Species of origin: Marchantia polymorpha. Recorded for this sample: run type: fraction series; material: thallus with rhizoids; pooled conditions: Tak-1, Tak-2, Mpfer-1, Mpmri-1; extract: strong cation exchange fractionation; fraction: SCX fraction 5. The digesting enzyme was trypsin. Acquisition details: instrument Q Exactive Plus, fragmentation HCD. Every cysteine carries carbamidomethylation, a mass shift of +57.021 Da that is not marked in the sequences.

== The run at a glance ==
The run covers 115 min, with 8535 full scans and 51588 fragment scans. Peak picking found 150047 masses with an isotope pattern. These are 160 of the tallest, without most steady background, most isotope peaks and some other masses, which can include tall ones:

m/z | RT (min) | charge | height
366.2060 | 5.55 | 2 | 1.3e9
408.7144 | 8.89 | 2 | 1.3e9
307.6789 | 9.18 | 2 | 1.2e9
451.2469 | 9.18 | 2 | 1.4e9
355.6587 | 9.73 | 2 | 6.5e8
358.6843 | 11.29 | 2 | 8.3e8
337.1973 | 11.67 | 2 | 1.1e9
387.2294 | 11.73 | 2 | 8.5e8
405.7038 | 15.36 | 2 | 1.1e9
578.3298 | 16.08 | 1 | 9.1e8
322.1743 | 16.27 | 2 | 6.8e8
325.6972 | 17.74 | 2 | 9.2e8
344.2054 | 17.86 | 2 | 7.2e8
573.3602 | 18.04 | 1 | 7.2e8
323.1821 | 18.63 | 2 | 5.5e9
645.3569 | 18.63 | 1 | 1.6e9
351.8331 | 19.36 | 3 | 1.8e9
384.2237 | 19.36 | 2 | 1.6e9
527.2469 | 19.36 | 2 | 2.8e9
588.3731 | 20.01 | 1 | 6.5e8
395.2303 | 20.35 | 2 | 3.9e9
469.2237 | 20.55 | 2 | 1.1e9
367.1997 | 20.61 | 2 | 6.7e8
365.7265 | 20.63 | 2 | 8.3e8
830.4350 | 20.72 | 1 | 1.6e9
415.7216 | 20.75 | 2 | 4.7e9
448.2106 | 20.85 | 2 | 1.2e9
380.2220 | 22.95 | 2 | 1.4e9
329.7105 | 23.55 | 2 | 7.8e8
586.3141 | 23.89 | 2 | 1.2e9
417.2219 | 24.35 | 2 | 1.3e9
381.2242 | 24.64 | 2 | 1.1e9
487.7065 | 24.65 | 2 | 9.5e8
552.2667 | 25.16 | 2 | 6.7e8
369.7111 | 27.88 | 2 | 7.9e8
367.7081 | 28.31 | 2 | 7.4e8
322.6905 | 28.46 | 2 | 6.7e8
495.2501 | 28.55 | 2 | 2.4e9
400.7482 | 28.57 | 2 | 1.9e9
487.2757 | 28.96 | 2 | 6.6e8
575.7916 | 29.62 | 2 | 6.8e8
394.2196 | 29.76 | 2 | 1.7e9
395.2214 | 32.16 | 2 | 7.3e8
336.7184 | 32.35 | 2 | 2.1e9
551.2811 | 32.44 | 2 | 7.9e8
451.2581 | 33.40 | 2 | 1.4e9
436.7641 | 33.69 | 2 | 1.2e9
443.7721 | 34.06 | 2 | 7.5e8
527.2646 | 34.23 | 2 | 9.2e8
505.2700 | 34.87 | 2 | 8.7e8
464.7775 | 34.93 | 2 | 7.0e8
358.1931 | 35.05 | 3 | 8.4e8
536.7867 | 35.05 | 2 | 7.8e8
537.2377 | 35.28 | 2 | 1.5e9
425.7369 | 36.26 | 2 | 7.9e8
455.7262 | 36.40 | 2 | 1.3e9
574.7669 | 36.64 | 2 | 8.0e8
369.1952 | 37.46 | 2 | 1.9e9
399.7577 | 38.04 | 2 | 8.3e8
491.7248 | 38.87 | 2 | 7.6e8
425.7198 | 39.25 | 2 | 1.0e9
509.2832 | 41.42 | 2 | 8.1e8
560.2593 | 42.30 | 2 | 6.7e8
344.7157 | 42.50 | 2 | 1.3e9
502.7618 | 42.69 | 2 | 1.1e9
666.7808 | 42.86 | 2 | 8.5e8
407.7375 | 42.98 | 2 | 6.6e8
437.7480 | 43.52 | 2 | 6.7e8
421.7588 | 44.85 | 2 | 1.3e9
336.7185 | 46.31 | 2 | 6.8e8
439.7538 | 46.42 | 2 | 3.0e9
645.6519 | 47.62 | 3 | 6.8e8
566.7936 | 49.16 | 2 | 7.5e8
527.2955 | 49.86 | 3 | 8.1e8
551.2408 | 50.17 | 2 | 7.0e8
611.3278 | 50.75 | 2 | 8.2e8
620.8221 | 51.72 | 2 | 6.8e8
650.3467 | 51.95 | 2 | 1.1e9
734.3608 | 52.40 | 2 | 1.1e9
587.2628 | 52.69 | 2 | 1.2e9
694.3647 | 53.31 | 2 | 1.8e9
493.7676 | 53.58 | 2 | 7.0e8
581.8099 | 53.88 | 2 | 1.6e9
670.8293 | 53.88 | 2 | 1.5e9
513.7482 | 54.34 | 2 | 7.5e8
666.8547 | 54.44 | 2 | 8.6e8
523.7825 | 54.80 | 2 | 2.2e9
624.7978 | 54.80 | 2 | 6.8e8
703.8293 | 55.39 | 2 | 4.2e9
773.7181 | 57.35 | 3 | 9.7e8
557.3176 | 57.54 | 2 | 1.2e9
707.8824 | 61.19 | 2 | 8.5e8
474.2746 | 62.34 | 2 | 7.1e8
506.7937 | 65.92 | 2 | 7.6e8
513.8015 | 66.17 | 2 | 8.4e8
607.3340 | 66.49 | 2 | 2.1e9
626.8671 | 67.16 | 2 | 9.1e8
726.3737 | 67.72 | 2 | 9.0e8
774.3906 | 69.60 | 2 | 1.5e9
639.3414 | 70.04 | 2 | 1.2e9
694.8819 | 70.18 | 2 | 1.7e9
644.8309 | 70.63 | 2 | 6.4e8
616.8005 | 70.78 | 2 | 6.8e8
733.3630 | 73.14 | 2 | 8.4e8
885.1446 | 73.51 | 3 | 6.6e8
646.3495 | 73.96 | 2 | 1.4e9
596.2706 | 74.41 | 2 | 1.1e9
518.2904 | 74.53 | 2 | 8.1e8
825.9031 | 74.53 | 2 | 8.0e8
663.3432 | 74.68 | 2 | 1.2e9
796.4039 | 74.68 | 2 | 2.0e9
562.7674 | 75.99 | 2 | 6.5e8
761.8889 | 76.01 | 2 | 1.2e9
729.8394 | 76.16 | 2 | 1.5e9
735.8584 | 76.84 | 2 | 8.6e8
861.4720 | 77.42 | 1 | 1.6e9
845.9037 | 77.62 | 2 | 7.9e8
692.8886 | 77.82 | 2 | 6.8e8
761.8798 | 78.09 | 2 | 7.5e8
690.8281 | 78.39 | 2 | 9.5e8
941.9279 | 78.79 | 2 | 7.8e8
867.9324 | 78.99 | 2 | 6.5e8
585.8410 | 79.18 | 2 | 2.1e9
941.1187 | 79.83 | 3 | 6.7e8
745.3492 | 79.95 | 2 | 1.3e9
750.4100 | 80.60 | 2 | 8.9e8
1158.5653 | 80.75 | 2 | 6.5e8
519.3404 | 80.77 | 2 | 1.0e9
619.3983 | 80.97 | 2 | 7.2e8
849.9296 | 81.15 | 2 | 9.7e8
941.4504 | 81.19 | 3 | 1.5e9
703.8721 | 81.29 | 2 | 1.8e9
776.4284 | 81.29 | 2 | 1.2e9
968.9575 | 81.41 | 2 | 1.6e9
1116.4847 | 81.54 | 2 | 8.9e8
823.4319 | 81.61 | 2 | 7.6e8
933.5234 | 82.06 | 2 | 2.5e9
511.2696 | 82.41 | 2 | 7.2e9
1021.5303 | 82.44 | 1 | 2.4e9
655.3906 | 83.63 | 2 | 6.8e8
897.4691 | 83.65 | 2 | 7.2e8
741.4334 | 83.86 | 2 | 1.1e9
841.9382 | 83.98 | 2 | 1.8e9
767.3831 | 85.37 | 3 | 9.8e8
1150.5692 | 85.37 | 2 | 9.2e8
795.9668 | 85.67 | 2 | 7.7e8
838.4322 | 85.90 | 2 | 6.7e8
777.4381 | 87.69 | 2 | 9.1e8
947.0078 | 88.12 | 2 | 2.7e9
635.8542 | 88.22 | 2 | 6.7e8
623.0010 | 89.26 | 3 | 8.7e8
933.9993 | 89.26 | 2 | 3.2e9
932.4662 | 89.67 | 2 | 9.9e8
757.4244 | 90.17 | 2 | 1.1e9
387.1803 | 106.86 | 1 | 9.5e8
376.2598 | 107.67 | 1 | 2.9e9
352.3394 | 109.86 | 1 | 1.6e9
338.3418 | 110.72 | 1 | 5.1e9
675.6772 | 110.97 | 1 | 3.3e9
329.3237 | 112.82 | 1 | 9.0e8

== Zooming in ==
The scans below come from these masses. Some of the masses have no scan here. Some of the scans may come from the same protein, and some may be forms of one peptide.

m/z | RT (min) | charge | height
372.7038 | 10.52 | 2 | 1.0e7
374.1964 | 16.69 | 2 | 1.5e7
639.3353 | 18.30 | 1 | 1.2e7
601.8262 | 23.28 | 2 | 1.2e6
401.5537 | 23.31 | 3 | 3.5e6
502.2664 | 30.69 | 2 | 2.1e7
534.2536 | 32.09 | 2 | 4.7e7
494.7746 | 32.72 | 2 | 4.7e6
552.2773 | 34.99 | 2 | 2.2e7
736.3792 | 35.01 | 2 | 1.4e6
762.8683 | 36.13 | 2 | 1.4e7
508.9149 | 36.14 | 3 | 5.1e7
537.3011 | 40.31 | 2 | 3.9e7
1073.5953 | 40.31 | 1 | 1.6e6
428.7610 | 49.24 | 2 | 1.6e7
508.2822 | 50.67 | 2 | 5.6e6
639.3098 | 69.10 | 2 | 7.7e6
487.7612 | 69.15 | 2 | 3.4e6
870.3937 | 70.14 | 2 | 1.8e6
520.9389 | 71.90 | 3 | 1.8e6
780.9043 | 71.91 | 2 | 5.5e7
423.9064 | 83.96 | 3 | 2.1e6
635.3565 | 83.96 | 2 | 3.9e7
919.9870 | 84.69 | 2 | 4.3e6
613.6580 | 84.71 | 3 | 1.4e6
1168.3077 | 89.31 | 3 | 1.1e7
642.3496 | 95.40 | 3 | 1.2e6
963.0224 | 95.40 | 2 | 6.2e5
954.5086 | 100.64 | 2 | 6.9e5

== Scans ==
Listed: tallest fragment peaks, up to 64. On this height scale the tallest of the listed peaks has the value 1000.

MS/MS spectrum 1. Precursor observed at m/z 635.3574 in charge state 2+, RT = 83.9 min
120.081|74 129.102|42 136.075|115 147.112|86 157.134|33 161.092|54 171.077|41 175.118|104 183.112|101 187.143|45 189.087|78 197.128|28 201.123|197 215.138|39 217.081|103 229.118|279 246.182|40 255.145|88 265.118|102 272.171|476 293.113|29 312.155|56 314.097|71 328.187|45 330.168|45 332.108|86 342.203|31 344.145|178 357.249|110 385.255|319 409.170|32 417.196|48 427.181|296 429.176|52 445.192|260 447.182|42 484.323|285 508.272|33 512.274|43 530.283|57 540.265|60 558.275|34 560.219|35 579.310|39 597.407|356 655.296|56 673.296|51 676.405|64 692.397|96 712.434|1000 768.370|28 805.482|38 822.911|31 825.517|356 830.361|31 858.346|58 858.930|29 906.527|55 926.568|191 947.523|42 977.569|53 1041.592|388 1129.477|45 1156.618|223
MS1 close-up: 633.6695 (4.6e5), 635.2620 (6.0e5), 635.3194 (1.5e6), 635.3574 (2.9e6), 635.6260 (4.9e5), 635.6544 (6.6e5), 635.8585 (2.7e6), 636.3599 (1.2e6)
Peak labels: 175.118 = y1 +R, 272.171 = y2 +P, 385.255 = y3 +I, 484.323 = y4 +V, 597.407 = y5 +L, 712.434 = y6 +D, 825.517 = y7 +I, 926.568 = y8 +T, 1041.592 = y9 +D, 1156.618 = y10 +D, 229.118 = b2 +LD, 344.145 = b3 +D, 445.192 = b4 +T, 558.275 = b5 +I, 673.296 = b6 +D, 255.145 = y2-NH3, 427.181 = b4-H2O, 540.265 = b5-H2O, 655.296 = b6-H2O, 768.370 = b7-H2O, 201.123 = a2, 417.196 = a4, 530.283 = a5, 187.143 = int TI-CO, 189.087 = int DT-CO, 197.128 = int TI-H2O, 215.138 = int TI, 217.081 = int DT, 312.155 = int DTI-H2O, 314.097 = int DDT-H2O, 328.187 = int DLV, 330.168 = int DTI, 332.108 = int DDT, 342.203 = int IDL
ID: LDDTIDLVIPR
Confidence: 99%
Protein: Uncharacterized protein (AXG93_4201s1430, A0A176WD93)

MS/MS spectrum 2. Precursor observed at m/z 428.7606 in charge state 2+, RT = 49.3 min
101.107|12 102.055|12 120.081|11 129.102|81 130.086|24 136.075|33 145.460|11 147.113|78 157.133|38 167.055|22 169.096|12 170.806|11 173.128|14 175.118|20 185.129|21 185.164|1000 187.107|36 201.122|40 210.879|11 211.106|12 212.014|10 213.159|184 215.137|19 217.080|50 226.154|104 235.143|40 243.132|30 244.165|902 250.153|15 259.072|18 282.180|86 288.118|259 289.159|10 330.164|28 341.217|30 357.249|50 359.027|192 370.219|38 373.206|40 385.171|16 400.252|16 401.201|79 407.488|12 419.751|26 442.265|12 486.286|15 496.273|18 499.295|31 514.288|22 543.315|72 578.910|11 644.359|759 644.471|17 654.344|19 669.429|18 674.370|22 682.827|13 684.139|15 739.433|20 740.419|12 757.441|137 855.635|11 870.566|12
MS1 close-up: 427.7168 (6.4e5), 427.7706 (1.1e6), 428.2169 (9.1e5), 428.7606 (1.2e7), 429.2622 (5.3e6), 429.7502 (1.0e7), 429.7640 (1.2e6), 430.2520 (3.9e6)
Peak labels: 147.113 = y1 +K, 244.165 = y2 +P, 357.249 = y3 +L, 543.315 = y5 +DA, 644.359 = y6 +T, 757.441 = y7 +I, 213.159 = b2 +VI, 129.102 = y1-H2O, 130.086 = y1-NH3, 226.154 = y2-H2O, 739.433 = y7-H2O, 740.419 = y7-NH3, 370.219 = y7-H2O++, 185.164 = a2, 419.751 = p-H2O++, 157.133 = int AL-CO, 185.129 = int AL, 215.137 = int IT, 217.080 = int TD, 282.180 = int ALP, 288.118 = int TDA, 330.164 = int ITD, 401.201 = int ITDA, 101.107 = immonium K
ID: VITDALPK
Confidence: 95%
Protein: Uncharacterized protein (AXG93_4201s1430, A0A176WD93)

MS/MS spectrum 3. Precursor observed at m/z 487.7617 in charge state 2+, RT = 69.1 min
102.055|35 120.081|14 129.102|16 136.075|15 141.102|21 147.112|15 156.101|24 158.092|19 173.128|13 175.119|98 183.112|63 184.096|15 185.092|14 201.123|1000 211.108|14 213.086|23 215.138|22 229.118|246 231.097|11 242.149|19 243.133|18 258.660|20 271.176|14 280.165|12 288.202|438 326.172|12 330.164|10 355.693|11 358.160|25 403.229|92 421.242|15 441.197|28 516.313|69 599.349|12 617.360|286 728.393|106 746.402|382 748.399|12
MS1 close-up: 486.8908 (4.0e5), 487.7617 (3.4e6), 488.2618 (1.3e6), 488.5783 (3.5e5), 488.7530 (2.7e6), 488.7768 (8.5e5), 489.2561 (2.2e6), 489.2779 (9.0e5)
Peak labels: 175.119 = y1 +R, 288.202 = y2 +L, 403.229 = y3 +D, 516.313 = y4 +L, 258.660 = y4++, 617.360 = y5 +T, 746.402 = y6 +E, 229.118 = b2 +DL, 358.160 = b3 +E, 158.092 = y1-NH3, 271.176 = y2-NH3, 599.349 = y5-H2O, 728.393 = y6-H2O, 421.242 = y7-H2O++, 211.108 = b2-H2O, 441.197 = b4-H2O, 201.123 = a2, 330.164 = a3, 213.086 = int ET-H2O, 215.138 = int TL, 231.097 = int ET, 243.133 = int LE, 102.055 = immonium E
ID: DLETLDLR
Confidence: 95%
Protein: Protein kinase domain-containing protein (AXG93_3472s1030, A0A176WMU2)

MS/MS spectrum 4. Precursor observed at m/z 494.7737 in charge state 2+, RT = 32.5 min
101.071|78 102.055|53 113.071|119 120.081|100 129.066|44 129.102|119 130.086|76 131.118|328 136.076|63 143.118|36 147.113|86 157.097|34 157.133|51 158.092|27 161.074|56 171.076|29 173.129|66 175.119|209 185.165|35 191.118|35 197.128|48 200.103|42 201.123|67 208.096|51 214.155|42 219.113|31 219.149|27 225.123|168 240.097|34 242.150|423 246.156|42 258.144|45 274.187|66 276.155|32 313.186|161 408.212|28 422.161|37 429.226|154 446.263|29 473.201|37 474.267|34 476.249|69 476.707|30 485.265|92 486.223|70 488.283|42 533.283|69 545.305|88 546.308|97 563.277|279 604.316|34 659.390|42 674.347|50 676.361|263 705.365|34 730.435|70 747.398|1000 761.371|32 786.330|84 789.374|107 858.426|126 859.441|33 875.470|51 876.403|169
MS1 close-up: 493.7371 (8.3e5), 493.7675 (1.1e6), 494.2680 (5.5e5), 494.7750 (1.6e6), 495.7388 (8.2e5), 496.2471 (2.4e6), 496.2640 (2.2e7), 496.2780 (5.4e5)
Peak labels: 175.119 = y1 +R, 476.249 = y4 +TAE, 563.277 = y5 +S, 676.361 = y6 +L, 747.398 = y7 +A, 242.150 = b2 +LQ, 313.186 = b3 +A, 158.092 = y1-NH3, 858.426 = y8-NH3, 429.226 = y8-H2O++, 225.123 = b2-NH3, 214.155 = a2, 173.129 = int LS-CO, 200.103 = int QA, 201.123 = int LS, 101.071 = immonium Q, 102.055 = immonium E
ID: LQALSTAER
Confidence: 99%
Protein: Uncharacterized protein (AXG93_4201s1430, A0A176WD93)

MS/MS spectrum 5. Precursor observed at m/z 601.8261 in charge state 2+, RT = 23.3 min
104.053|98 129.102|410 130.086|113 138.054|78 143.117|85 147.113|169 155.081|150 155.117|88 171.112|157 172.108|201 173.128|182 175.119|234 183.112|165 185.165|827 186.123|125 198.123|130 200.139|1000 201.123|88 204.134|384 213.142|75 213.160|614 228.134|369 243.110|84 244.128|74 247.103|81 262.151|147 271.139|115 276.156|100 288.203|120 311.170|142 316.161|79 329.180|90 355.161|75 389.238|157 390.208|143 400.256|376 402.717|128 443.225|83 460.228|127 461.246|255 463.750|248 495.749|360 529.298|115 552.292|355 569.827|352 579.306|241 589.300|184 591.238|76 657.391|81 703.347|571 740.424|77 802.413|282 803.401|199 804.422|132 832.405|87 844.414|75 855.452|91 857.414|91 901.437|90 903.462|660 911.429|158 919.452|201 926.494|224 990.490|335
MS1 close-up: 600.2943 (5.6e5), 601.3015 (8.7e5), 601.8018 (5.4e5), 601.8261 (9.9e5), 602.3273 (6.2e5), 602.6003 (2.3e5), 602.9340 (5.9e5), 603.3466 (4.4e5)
Peak labels: 147.113 = y1 +K, 204.134 = y2 +G, 400.256 = y4 +PV, 529.298 = y5 +E, 657.391 = y6 +K, 804.422 = y7 +M[+15.9949], 402.717 = y7++, 919.452 = y8 +D, 460.228 = y8++, 990.490 = y9 +A, 495.749 = y9++, 552.292 = y10++ +L, 213.160 = b2 +VL, 803.401 = b7, 129.102 = y1-H2O, 130.086 = y1-NH3, 186.123 = y2-H2O, 740.424 = y7-CH4SO, 855.452 = y8-CH4SO, 901.437 = y8-H2O, 926.494 = y9-CH4SO, 463.750 = y9-CH4SO++, 185.165 = a2, 569.827 = p-CH4SO++, 104.053 = immonium M
ID: VLADM[+15.9949]KEPVGK
Confidence: 99%
Protein: Uncharacterized protein (AXG93_4201s1430, A0A176WD93)

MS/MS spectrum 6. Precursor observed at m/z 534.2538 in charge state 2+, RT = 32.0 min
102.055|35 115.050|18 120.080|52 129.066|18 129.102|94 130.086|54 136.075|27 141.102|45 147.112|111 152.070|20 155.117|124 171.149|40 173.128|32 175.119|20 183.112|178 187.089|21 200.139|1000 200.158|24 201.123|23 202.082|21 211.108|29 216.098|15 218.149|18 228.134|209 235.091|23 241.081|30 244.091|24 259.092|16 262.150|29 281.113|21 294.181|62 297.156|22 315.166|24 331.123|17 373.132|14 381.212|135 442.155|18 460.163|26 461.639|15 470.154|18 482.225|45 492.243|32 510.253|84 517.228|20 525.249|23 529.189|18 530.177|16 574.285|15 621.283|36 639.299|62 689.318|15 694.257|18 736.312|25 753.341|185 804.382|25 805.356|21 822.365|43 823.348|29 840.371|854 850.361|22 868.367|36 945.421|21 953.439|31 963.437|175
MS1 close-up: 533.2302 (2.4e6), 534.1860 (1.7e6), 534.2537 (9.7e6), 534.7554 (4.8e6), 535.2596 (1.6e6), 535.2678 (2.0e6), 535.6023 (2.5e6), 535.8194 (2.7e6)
Peak labels: 147.112 = y1 +K, 294.181 = y2 +F, 381.212 = y3 +S, 510.253 = y4 +E, 639.299 = y5 +E, 753.341 = y6 +N, 840.371 = y7 +S, 228.134 = b2 +NL, 315.166 = b3 +S, 129.102 = y1-H2O, 130.086 = y1-NH3, 492.243 = y4-H2O, 621.283 = y5-H2O, 736.312 = y6-NH3, 822.365 = y7-H2O, 823.348 = y7-NH3, 211.108 = b2-NH3, 297.156 = b3-H2O, 200.139 = a2, 525.249 = p-H2O++, 173.128 = int LS-CO, 183.112 = int LS-H2O, 201.123 = int LS, 202.082 = int SN, 216.098 = int NE-CO, 241.081 = int EE-H2O, 244.091 = int NE, 259.092 = int EE, 331.123 = int SNE, 373.132 = int NEE, 460.163 = int SNEE, 102.055 = immonium E, 120.080 = immonium F
ID: NLSNEESFK
Confidence: 99%
Protein: Uncharacterized protein (AXG93_4201s1430, A0A176WD93)

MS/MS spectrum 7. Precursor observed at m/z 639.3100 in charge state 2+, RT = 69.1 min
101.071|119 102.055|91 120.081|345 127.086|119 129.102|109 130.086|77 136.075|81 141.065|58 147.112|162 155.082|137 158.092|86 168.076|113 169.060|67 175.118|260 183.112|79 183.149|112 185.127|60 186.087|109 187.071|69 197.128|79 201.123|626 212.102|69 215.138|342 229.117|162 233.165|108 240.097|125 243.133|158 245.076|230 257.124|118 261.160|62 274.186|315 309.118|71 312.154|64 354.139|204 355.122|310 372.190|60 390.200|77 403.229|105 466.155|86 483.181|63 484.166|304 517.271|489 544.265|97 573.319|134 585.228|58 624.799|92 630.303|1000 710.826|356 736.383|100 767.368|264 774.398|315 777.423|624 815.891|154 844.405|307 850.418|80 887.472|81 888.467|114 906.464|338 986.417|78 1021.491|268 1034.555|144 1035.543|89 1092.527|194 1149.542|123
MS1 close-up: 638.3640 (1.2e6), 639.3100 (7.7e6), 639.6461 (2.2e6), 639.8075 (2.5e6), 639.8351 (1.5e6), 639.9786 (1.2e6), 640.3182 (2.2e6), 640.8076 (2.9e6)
Peak labels: 175.118 = y1 +R, 274.186 = y2 +V, 403.229 = y3 +E, 517.271 = y4 +N, 777.423 = y6 +FL, 906.464 = y7 +E, 1021.491 = y8 +D, 1092.527 = y9 +A, 1149.542 = y10 +G, 186.087 = b2 +QG, 257.124 = b3 +A, 168.076 = b2-H2O, 169.060 = b2-NH3, 240.097 = b3-NH3, 354.139 = b4-H2O, 355.122 = b4-NH3, 483.181 = b5-H2O, 484.166 = b5-NH3, 986.417 = b9-H2O, 101.071 = a1, 158.092 = a2, 630.303 = p-H2O++, 187.071 = int AD, 201.123 = int EV-CO, 229.117 = int EV, 233.165 = int FL-CO, 245.076 = int DE, 261.160 = int FL, 372.190 = int EFL-H2O, 390.200 = int EFL, 102.055 = immonium E, 120.081 = immonium F
ID: QGADEFLNEVR
Confidence: 99%
Protein: Protein kinase domain-containing protein (AXG93_3472s1030, A0A176WMU2)

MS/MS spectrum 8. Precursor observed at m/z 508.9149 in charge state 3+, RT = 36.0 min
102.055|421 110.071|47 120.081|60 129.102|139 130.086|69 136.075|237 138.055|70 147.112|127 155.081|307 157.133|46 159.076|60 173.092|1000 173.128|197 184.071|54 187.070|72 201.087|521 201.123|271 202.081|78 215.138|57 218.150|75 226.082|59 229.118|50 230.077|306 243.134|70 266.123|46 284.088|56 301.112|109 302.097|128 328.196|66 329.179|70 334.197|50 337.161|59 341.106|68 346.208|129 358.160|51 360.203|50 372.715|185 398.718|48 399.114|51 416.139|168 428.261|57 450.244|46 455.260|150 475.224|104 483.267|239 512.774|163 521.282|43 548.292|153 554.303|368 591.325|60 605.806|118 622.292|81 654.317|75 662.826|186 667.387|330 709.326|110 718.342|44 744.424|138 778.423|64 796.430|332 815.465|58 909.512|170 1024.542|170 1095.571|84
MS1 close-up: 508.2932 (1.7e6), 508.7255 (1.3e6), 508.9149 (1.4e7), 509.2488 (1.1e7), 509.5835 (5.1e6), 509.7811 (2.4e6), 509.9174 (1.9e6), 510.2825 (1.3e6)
Peak labels: 147.112 = y1 +K, 218.150 = y2 +A, 346.208 = y3 +Q, 483.267 = y4 +H, 554.303 = y5 +A, 667.387 = y6 +I, 334.197 = y6++, 796.430 = y7 +E, 398.718 = y7++, 909.512 = y8 +L, 455.260 = y8++, 1024.542 = y9 +D, 512.774 = y9++, 1095.571 = y10 +A, 548.292 = y10++, 605.806 = y11++ +D, 662.826 = y12++ +N, 201.087 = b2 +AE, 129.102 = y1-H2O, 130.086 = y1-NH3, 201.123 = y2-NH3, 328.196 = y3-H2O, 329.179 = y3-NH3, 778.423 = y7-H2O, 654.317 = y12-NH3++, 718.342 = y13-H2O++, 173.092 = a2, 159.076 = int DA-CO, 187.070 = int DA, 202.081 = int ND-CO, 215.138 = int LE-CO, 229.118 = int DL, 230.077 = int ND, 243.134 = int LE, 266.123 = int HQ, 301.112 = int NDA, 302.097 = int DAD, 337.161 = int AHQ, 358.160 = int DLE, 416.139 = int NDAD, 450.244 = int IAHQ, 102.055 = immonium E, 110.071 = immonium H
ID: AENDADLEIAHQAK
Confidence: 99%
Protein: Uncharacterized protein (AXG93_4201s1430, A0A176WD93)

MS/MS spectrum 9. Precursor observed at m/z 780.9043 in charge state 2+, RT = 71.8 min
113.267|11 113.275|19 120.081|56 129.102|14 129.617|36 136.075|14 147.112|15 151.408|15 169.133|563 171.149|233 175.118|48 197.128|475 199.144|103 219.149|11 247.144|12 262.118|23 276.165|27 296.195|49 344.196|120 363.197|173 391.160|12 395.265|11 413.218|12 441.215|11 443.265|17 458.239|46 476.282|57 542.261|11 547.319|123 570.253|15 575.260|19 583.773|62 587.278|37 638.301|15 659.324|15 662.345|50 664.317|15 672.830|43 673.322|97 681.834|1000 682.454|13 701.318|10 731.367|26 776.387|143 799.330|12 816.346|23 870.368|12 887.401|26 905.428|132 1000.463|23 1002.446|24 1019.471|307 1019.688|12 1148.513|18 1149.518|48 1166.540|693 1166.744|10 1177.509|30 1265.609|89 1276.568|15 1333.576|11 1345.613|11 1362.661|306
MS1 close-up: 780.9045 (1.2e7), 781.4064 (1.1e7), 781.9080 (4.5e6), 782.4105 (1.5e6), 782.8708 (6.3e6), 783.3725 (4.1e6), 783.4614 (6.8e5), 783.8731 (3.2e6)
Peak labels: 175.118 = y1 +R, 276.165 = y2 +T, 363.197 = y3 +S, 476.282 = y4 +I, 547.319 = y5 +A, 662.345 = y6 +D, 776.387 = y7 +N, 905.428 = y8 +E, 1019.471 = y9 +N, 1166.540 = y10 +F, 583.773 = y10++, 1265.609 = y11 +V, 1362.661 = y12 +P, 681.834 = y12++, 731.367 = y13++ +V, 199.144 = b2 +VV, 296.195 = b3 +P, 395.265 = b4 +V, 1002.446 = y9-NH3, 1149.518 = y10-NH3, 575.260 = y10-NH3++, 672.830 = y12-H2O++, 673.322 = y12-NH3++, 171.149 = a2, 169.133 = int VP-CO, 197.128 = int VP, 219.149 = int VF-CO, 247.144 = int VF, 262.118 = int FN, 344.196 = int PVF, 391.160 = int FNE, 443.265 = int VPVF, 458.239 = int PVFN, 587.278 = int PVFNE, 120.081 = immonium F
ID: VVPVFNENDAISTR
Confidence: 99%
Protein: Uncharacterized protein (AXG93_4201s1430, A0A176WD93)

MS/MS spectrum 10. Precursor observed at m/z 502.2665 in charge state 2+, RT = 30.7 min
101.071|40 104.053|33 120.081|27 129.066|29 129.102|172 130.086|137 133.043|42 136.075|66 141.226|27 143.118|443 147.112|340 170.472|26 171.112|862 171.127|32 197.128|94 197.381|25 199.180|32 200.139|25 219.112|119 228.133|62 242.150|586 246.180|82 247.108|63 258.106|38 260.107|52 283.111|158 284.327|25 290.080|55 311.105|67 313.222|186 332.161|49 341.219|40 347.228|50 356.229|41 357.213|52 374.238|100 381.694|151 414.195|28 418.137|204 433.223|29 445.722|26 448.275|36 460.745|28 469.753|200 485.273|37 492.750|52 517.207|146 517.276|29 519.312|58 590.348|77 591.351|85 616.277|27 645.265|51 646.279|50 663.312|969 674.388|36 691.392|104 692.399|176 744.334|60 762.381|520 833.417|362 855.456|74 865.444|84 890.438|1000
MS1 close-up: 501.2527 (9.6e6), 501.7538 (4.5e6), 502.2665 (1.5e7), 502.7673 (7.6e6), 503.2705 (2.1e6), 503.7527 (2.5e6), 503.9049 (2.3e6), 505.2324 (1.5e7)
Peak labels: 147.112 = y1 +K, 246.180 = y2 +V, 374.238 = y3 +Q, 663.312 = y5 +CE, 332.161 = y5++, 762.381 = y6 +V, 381.694 = y6++, 833.417 = y7 +A, 890.438 = y8 +G, 445.722 = y8++, 171.112 = b2 +LG, 242.150 = b3 +A, 341.219 = b4 +V, 129.102 = y1-H2O, 130.086 = y1-NH3, 356.229 = y3-H2O, 357.213 = y3-NH3, 485.273 = y4-H2O, 143.118 = a2, 313.222 = a4, 129.066 = int GA, 200.139 = int QV-CO, 228.133 = int QV, 258.106 = int EQ, 260.107 = int VC, 290.080 = int CE, 418.137 = int CEQ, 517.207 = int VCEQ, 101.071 = immonium Q, 133.043 = immonium C(cam)
ID: LGAVCEQVK
Confidence: 99%
Protein: Uncharacterized protein (AXG93_4201s1430, A0A176WD93)
Further peaks fit a co-eluting peptide: M[+15.9949]YTAATSLK/2 at m/z 501.25, with 311.105 = b2, 347.228 = y3, 448.275 = y4, 519.312 = y5, 590.348 = y6, 691.392 = y7

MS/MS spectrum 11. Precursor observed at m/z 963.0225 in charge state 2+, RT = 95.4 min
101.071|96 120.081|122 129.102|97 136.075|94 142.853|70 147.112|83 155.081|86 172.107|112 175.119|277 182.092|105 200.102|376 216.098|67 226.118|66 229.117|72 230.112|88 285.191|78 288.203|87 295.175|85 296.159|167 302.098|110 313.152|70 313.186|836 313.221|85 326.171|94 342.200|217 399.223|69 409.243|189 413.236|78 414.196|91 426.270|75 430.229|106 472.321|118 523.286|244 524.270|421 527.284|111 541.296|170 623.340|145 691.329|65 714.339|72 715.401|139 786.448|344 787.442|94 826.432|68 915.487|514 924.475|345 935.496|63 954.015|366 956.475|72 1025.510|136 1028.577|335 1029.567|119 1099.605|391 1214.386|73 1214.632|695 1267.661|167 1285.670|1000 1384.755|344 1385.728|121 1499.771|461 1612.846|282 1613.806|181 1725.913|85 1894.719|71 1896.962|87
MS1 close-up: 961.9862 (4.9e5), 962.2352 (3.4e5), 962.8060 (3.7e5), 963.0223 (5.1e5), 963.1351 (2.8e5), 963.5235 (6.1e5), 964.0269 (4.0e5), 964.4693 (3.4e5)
Peak labels: 175.119 = y1 +R, 288.203 = y2 +I, 472.321 = y4 +AL, 715.401 = y6 +NE, 786.448 = y7 +A, 915.487 = y8 +E, 1028.577 = y9 +L, 1099.605 = y10 +A, 1214.632 = y11 +D, 1285.670 = y12 +A, 1384.755 = y13 +V, 1499.771 = y14 +D, 1612.846 = y15 +L, 1725.913 = y16 +L, 200.102 = b2 +QA, 313.186 = b3 +L, 426.270 = b4 +L, 541.296 = b5 +D, 826.432 = b8 +VAD, 1267.661 = y12-H2O, 182.092 = b2-H2O, 295.175 = b3-H2O, 296.159 = b3-NH3, 409.243 = b4-NH3, 523.286 = b5-H2O, 524.270 = b5-NH3, 623.340 = b6-NH3, 101.071 = a1, 172.107 = a2, 285.191 = a3, 954.015 = p-H2O++, 229.117 = int LD, 342.200 = int LLD, 399.223 = int LDVA, 413.236 = int ALLD
ID: QALLDVADALEANEALIR
Confidence: 99%
Protein: Uncharacterized protein (AXG93_4201s1430, A0A176WD93)

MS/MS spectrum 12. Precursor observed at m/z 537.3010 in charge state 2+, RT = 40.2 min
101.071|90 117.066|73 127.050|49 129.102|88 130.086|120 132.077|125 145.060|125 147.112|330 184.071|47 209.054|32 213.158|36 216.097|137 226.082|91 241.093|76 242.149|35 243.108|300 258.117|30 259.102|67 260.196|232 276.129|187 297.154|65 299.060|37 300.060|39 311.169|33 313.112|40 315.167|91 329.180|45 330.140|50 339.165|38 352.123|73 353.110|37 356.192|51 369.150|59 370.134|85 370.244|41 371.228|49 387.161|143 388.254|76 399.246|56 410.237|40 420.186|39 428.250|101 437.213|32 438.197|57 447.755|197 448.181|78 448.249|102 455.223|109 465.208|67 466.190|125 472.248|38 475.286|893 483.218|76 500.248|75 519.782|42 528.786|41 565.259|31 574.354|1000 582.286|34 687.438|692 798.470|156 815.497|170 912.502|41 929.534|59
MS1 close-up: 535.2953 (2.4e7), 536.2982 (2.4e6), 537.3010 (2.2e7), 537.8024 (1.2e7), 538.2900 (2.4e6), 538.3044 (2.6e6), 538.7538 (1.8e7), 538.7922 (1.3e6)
Peak labels: 147.112 = y1 +K, 260.196 = y2 +I, 388.254 = y3 +Q, 475.286 = y4 +S, 574.354 = y5 +V, 687.438 = y6 +L, 815.497 = y7 +Q, 929.534 = y8 +N, 145.060 = b2 +GS, 259.102 = b3 +N, 387.161 = b4 +Q, 500.248 = b5 +L, 129.102 = y1-H2O, 130.086 = y1-NH3, 370.244 = y3-H2O, 371.228 = y3-NH3, 798.470 = y7-NH3, 399.246 = y7-H2O++, 127.050 = b2-H2O, 241.093 = b3-H2O, 369.150 = b4-H2O, 370.134 = b4-NH3, 483.218 = b5-NH3, 582.286 = b6-NH3, 117.066 = a2, 472.248 = a5, 528.786 = p-NH3++, 213.158 = int LV, 216.097 = int SQ, 242.149 = int QL, 243.108 = int NQ, 297.154 = int VSQ-H2O, 311.169 = int SQI-H2O, 315.167 = int VSQ, 329.180 = int SQI, 330.140 = int SNQ, 356.192 = int NQL, 428.250 = int QLVS, 101.071 = immonium Q
ID: GSNQLVSQIK
Confidence: 99%
Protein: Uncharacterized protein (AXG93_4201s1430, A0A176WD93)

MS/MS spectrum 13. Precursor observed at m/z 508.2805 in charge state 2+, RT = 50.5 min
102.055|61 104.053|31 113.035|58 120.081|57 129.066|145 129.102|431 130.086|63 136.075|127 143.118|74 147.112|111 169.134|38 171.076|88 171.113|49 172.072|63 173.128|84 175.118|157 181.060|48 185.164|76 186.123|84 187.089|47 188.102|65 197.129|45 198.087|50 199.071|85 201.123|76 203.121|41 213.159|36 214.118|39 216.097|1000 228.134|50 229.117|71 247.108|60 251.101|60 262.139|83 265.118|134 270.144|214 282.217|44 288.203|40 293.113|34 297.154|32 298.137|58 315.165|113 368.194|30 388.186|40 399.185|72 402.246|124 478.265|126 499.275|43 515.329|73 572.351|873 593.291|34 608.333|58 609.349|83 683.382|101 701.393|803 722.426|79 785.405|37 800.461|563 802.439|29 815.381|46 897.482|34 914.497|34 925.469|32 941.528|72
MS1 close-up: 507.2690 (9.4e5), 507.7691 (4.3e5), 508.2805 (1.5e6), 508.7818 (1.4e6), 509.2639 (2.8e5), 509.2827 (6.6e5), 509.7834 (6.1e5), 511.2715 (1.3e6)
Peak labels: 175.118 = y1 +R, 288.203 = y2 +L, 402.246 = y3 +N, 515.329 = y4 +I, 572.351 = y5 +G, 701.393 = y6 +E, 800.461 = y7 +V, 914.497 = y8 +N, 216.097 = b2 +TN, 315.165 = b3 +V, 683.382 = y6-H2O, 897.482 = y8-NH3, 198.087 = b2-H2O, 199.071 = b2-NH3, 297.154 = b3-H2O, 298.137 = b3-NH3, 188.102 = a2, 499.275 = p-H2O++, 143.118 = int GI-CO, 171.113 = int GI, 186.123 = int NV-CO, 201.123 = int VE-CO, 214.118 = int NV, 228.134 = int IN, 229.117 = int VE, 102.055 = immonium E
ID: TNVEGINLR
Confidence: 99%
Protein: Protein kinase domain-containing protein (AXG93_3472s1030, A0A176WMU2)

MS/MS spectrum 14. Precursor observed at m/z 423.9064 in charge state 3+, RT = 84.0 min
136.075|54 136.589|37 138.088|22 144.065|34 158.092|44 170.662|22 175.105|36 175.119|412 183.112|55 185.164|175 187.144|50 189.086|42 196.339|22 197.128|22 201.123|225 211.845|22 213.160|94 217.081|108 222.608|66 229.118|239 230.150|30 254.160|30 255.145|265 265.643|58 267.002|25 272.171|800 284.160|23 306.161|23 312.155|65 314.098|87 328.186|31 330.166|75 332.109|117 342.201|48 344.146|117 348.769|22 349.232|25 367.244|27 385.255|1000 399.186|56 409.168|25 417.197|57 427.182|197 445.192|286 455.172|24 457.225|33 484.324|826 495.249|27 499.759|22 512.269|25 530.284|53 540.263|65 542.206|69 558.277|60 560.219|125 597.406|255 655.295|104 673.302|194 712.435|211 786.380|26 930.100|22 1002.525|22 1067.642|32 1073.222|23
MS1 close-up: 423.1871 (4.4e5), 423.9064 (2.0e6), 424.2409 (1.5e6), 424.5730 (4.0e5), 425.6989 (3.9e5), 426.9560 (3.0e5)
The same neutral mass as scan 1, at another charge and at about the same time. The peaks in common include that scan's b5, b6, y1, y2, y3, y4, y5 and y6.
Peak labels: 175.119 = y1 +R, 272.171 = y2 +P, 136.589 = y2++, 385.255 = y3 +I, 484.324 = y4 +V, 597.406 = y5 +L, 712.435 = y6 +D, 229.118 = b2 +LD, 344.146 = b3 +D, 445.192 = b4 +T, 558.277 = b5 +I, 673.302 = b6 +D, 786.380 = b7 +L, 158.092 = y1-NH3, 254.160 = y2-H2O, 255.145 = y2-NH3, 367.244 = y3-H2O, 427.182 = b4-H2O, 540.263 = b5-H2O, 655.295 = b6-H2O, 201.123 = a2, 417.197 = a4, 530.284 = a5, 185.164 = int LV-CO, 189.086 = int DT-CO, 213.160 = int LV, 217.081 = int DT, 312.155 = int DTI-H2O, 314.098 = int DDT-H2O, 328.186 = int DLV, 330.166 = int DTI, 332.109 = int DDT, 342.201 = int IDL
ID: LDDTIDLVIPR
Confidence: 99%
Protein: Uncharacterized protein (AXG93_4201s1430, A0A176WD93)

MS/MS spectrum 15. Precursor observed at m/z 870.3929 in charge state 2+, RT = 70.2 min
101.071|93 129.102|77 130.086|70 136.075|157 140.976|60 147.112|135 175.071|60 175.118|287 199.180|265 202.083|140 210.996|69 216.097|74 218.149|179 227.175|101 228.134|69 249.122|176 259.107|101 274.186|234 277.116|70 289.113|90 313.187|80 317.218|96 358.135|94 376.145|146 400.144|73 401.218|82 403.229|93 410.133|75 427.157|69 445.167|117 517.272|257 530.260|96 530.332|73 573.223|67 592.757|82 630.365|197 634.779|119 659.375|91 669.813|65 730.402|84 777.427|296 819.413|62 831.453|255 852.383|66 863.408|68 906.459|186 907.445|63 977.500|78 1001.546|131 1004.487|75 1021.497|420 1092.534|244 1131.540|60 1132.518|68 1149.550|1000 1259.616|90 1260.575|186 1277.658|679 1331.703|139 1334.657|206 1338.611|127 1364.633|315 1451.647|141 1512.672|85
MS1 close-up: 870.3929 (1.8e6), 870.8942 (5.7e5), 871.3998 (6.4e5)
Relative to scan 7, this peptide measures about 462.17 Da heavier. Recurring here: scan 7's y2, y3, y4, y6, y7, y8, y9 and y10.
Peak labels: 175.118 = y1 +R, 274.186 = y2 +V, 403.229 = y3 +E, 517.272 = y4 +N, 777.427 = y6 +FL, 906.459 = y7 +E, 1021.497 = y8 +D, 1092.534 = y9 +A, 1149.550 = y10 +G, 1364.633 = y12 +SQ, 175.071 = b2 +SS, 289.113 = b3 +N, 376.145 = b4 +S, 1131.540 = y10-H2O, 1132.518 = y10-NH3, 1260.575 = y11-NH3, 358.135 = b4-H2O, 445.167 = b5-H2O, 573.223 = b6-H2O, 202.083 = int SN, 216.097 = int SQ, 228.134 = int LN, 249.122 = int EF-CO, 259.107 = int EF-H2O, 277.116 = int EF, 101.071 = immonium Q
ID: SSNSSQGADEFLNEVR
Confidence: 99%
Protein: a variant or close relative of Protein kinase domain-containing protein (AXG93_3472s1030, A0A176WMU2)

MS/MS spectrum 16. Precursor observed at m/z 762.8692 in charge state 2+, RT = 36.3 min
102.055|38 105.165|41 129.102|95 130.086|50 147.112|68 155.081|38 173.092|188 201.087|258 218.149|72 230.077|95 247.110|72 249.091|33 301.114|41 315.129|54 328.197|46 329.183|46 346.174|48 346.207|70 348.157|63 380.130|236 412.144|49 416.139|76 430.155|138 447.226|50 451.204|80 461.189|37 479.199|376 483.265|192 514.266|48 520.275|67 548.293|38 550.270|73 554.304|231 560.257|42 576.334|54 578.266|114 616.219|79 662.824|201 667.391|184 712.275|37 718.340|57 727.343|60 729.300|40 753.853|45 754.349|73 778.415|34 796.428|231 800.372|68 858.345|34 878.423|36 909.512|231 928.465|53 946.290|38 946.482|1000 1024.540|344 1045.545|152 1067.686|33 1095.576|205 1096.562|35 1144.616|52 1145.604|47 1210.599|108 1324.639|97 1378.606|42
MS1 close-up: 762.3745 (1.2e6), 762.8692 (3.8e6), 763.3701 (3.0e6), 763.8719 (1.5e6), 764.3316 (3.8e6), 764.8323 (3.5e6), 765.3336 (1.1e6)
Same neutral mass as scan 8, in a different charge state and at about the same time. Shared peaks include that scan's y5, y6, y7, y8, y9, y10, y10++ and y12++.
Peak labels: 147.112 = y1 +K, 218.149 = y2 +A, 346.207 = y3 +Q, 483.265 = y4 +H, 554.304 = y5 +A, 667.391 = y6 +I, 796.428 = y7 +E, 909.512 = y8 +L, 1024.540 = y9 +D, 1095.576 = y10 +A, 548.293 = y10++, 1210.599 = y11 +D, 1324.639 = y12 +N, 662.824 = y12++, 727.343 = y13++ +E, 201.087 = b2 +AE, 315.129 = b3 +N, 430.155 = b4 +D, 616.219 = b6 +AD, 729.300 = b7 +L, 858.345 = b8 +E, 1378.606 = b13, 129.102 = y1-H2O, 130.086 = y1-NH3, 328.197 = y3-H2O, 329.183 = y3-NH3, 778.415 = y7-H2O, 718.340 = y13-H2O++, 412.144 = b4-H2O, 712.275 = b7-NH3, 173.092 = a2, 753.853 = p-H2O++, 754.349 = p-NH3++, 230.077 = int ND, 301.114 = int NDA, 416.139 = int NDAD, 102.055 = immonium E
ID: AENDADLEIAHQAK
Confidence: 99%
Protein: Uncharacterized protein (AXG93_4201s1430, A0A176WD93)
Further peaks fit a co-eluting peptide: M[+15.9949]TMVVPGTDDSVKK/2 at m/z 762.38, with 249.091 = b2, 380.130 = b3, 479.199 = b4, 576.334 = y5, 578.266 = b5, 946.482 = y9, 1045.545 = y10, 1144.616 = y11

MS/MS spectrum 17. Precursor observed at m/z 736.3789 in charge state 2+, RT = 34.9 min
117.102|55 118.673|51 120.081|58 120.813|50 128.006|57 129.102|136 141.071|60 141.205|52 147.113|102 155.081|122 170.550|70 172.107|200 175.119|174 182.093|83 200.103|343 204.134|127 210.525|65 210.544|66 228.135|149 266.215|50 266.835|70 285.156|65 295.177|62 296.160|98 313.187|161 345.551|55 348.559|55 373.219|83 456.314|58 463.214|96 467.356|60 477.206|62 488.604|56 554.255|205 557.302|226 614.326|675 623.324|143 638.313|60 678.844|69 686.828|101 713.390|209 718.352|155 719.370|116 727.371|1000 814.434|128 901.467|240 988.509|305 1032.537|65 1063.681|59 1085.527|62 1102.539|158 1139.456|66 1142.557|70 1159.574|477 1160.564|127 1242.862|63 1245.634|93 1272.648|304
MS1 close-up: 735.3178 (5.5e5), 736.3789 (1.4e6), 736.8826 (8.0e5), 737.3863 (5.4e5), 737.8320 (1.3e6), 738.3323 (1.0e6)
Peak labels: 175.119 = y1 +R, 373.219 = y3 +PT, 557.302 = y5 +PS, 614.326 = y6 +G, 713.390 = y7 +V, 814.434 = y8 +T, 901.467 = y9 +S, 988.509 = y10 +S, 1102.539 = y11 +N, 1159.574 = y12 +G, 1272.648 = y13 +L, 200.103 = b2 +QA, 313.187 = b3 +L, 1085.527 = y11-NH3, 1142.557 = y12-NH3, 182.093 = b2-H2O, 295.177 = b3-H2O, 296.160 = b3-NH3, 554.255 = b6-NH3, 172.107 = a2, 727.371 = p-H2O++, 155.081 = int GP, 285.156 = int LGN
ID: QALGNSSTVGPSPTR
Confidence: 99%
Protein: CDC20/Fizzy WD40 domain-containing protein (Mp_7g12950, A0AAF6BYZ7)

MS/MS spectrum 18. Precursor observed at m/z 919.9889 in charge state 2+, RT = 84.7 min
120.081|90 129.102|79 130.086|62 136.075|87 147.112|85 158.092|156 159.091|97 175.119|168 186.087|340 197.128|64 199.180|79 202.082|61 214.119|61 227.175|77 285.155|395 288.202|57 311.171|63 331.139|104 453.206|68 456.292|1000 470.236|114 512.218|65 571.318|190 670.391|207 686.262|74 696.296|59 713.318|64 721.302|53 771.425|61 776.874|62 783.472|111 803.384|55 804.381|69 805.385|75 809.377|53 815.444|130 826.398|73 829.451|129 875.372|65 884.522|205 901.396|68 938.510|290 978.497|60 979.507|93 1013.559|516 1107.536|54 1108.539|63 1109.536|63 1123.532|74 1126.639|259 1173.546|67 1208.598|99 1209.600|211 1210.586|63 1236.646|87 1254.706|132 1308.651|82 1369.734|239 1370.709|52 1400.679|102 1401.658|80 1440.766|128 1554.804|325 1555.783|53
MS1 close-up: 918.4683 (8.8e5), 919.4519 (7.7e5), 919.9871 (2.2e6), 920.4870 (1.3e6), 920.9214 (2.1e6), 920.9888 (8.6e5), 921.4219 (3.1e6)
Peak labels: 175.119 = y1 +R, 288.202 = y2 +L, 456.292 = y4 +PA, 571.318 = y5 +D, 670.391 = y6 +V, 783.472 = y7 +I, 884.522 = y8 +T, 1013.559 = y9 +E, 1126.639 = y10 +I, 1254.706 = y11 +Q, 1369.734 = y12 +D, 1440.766 = y13 +A, 1554.804 = y14 +N, 186.087 = b2 +NA, 285.155 = b3 +V, 470.236 = b5 +NA, 713.318 = b7 +DQ, 826.398 = b8 +I, 453.206 = b5-NH3, 696.296 = b7-NH3, 809.377 = b8-NH3, 158.092 = a2, 214.119 = int VN
ID: NAVNADQIETIVDPALR
Confidence: 90%
Protein: Protein kinase domain-containing protein (AXG93_3472s1030, A0A176WMU2)

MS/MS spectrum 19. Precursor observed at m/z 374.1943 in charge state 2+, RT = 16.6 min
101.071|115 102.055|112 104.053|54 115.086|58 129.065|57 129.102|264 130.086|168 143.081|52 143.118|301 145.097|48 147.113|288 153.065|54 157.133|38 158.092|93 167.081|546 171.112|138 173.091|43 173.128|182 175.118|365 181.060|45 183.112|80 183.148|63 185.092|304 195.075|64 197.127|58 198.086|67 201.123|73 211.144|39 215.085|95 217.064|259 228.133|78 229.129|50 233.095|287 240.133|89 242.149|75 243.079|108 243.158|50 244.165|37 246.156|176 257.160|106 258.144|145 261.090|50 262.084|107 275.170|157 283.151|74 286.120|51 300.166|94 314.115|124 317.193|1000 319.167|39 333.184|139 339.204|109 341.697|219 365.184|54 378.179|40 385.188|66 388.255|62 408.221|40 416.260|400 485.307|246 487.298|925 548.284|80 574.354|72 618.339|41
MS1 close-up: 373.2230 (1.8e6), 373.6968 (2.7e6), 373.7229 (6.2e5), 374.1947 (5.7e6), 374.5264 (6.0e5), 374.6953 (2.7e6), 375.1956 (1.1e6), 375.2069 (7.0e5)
Peak labels: 175.118 = y1 +R, 246.156 = y2 +A, 317.193 = y3 +A, 416.260 = y4 +V, 487.298 = y5 +A, 618.339 = y6 +M, 261.090 = b2 +EM, 158.092 = y1-NH3, 229.129 = y2-NH3, 300.166 = y3-NH3, 243.079 = b2-H2O, 314.115 = b3-H2O, 102.055 = a1, 233.095 = a2, 365.184 = p-H2O++, 115.086 = int AA-CO, 143.081 = int AA, 143.118 = int AV-CO, 171.112 = int AV, 242.149 = int AVA, 104.053 = immonium M
ID: EMAVAAR
Confidence: 98%
Protein: Uncharacterized protein (AXG93_4201s1430, A0A176WD93)

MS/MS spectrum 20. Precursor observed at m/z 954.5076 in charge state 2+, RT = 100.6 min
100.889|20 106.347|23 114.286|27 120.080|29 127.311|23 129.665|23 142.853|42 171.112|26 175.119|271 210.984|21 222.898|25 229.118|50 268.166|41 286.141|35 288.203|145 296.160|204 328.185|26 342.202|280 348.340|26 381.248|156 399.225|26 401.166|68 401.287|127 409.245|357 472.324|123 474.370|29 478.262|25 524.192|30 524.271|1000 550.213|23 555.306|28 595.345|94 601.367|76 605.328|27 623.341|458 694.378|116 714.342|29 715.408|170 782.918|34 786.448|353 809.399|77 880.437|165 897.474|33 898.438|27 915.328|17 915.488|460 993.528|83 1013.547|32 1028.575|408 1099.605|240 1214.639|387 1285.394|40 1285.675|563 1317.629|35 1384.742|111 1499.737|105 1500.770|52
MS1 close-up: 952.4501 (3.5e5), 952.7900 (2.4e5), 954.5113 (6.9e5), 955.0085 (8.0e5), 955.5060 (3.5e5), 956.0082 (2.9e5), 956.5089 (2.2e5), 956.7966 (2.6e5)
Compared with scan 11, the neutral mass is about 17.03 Da lighter. The peaks in common include scan 11's y6, y7, y8, y9, y10, y11, y12 and y13. Shifted by that mass: that scan's b3 to 296.160, b4 to 409.245, b5 to 524.271, b8 to 809.399.
Peak labels: 175.119 = y1 +R, 288.203 = y2 +I, 401.287 = y3 +L, 472.324 = y4 +A, 601.367 = y5 +E, 715.408 = y6 +N, 786.448 = y7 +A, 915.488 = y8 +E, 1028.575 = y9 +L, 1099.605 = y10 +A, 1214.639 = y11 +D, 1285.675 = y12 +A, 1384.742 = y13 +V, 296.160 = b3 +[-17.0265]-QAL, 409.245 = b4 +L, 524.271 = b5 +D, 623.341 = b6 +V, 694.378 = b7 +A, 809.399 = b8 +D, 880.437 = b9 +A, 993.528 = b10 +L, 897.474 = y8-H2O, 605.328 = b6-H2O, 268.166 = a3, 381.248 = a4, 595.345 = a6, 171.112 = int VA, 229.118 = int LD, 286.141 = int DVA, 328.185 = int LDV, 342.202 = int LLD, 399.225 = int LDVA, 401.166 = int DVAD
ID: [-17.0265]-QALLDVADALEANEALIR
Confidence: 99%
Protein: Uncharacterized protein (AXG93_4201s1430, A0A176WD93)

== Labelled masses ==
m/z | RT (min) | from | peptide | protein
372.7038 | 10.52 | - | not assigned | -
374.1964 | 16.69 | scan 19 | EMAVAAR | Uncharacterized protein (A0A176WD93)
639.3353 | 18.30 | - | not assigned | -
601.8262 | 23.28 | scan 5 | VLADM[+15.9949]KEPVGK | Uncharacterized protein (A0A176WD93)
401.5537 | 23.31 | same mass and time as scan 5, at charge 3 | VLADM[+15.9949]KEPVGK | Uncharacterized protein (A0A176WD93)
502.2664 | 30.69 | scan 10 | LGAVCEQVK | Uncharacterized protein (A0A176WD93)
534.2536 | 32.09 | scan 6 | NLSNEESFK | Uncharacterized protein (A0A176WD93)
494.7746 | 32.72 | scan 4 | LQALSTAER | Uncharacterized protein (A0A176WD93)
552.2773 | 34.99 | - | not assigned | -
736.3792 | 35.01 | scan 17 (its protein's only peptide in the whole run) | QALGNSSTVGPSPTR | CDC20/Fizzy WD40 domain-containing protein (A0AAF6BYZ7) (rests on one peptide)
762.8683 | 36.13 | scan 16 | AENDADLEIAHQAK | Uncharacterized protein (A0A176WD93)
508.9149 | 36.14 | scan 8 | AENDADLEIAHQAK | Uncharacterized protein (A0A176WD93)
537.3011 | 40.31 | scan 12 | GSNQLVSQIK | Uncharacterized protein (A0A176WD93)
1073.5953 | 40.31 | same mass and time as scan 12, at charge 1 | GSNQLVSQIK | Uncharacterized protein (A0A176WD93)
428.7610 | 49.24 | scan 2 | VITDALPK | Uncharacterized protein (A0A176WD93)
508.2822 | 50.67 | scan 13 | TNVEGINLR | Protein kinase domain-containing protein (A0A176WMU2)
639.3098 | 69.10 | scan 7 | QGADEFLNEVR | Protein kinase domain-containing protein (A0A176WMU2)
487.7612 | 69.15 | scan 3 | DLETLDLR | Protein kinase domain-containing protein (A0A176WMU2)
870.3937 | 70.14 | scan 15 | SSNSSQGADEFLNEVR | a variant or close relative of Protein kinase domain-containing protein (A0A176WMU2)
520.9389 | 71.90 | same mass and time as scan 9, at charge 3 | VVPVFNENDAISTR | Uncharacterized protein (A0A176WD93)
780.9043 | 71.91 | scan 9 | VVPVFNENDAISTR | Uncharacterized protein (A0A176WD93)
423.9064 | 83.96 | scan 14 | LDDTIDLVIPR | Uncharacterized protein (A0A176WD93)
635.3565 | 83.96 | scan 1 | LDDTIDLVIPR | Uncharacterized protein (A0A176WD93)
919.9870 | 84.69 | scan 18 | NAVNADQIETIVDPALR | Protein kinase domain-containing protein (A0A176WMU2)
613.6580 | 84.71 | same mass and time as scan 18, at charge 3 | NAVNADQIETIVDPALR | Protein kinase domain-containing protein (A0A176WMU2)
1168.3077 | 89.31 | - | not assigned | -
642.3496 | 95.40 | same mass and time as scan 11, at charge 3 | QALLDVADALEANEALIR | Uncharacterized protein (A0A176WD93)
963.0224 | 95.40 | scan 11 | QALLDVADALEANEALIR | Uncharacterized protein (A0A176WD93)
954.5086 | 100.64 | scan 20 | [-17.0265]-QALLDVADALEANEALIR | Uncharacterized protein (A0A176WD93)

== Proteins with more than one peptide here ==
- Scans 1, 2, 4, 5, 6, 8, 9, 10, 11, 12, 14, 16, 19 and 20: 11 peptides of Uncharacterized protein (AXG93_4201s1430, A0A176WD93). These scans cover residues 213-221, 324-337, 472-478, 484-492, 494-525, 550-560, 626-633, 655-675 and 887-895 of its 909 residues.
- Scans 3, 7, 13, 15 and 18: 5 peptides of Protein kinase domain-containing protein (AXG93_3472s1030, A0A176WMU2) or of its close relatives.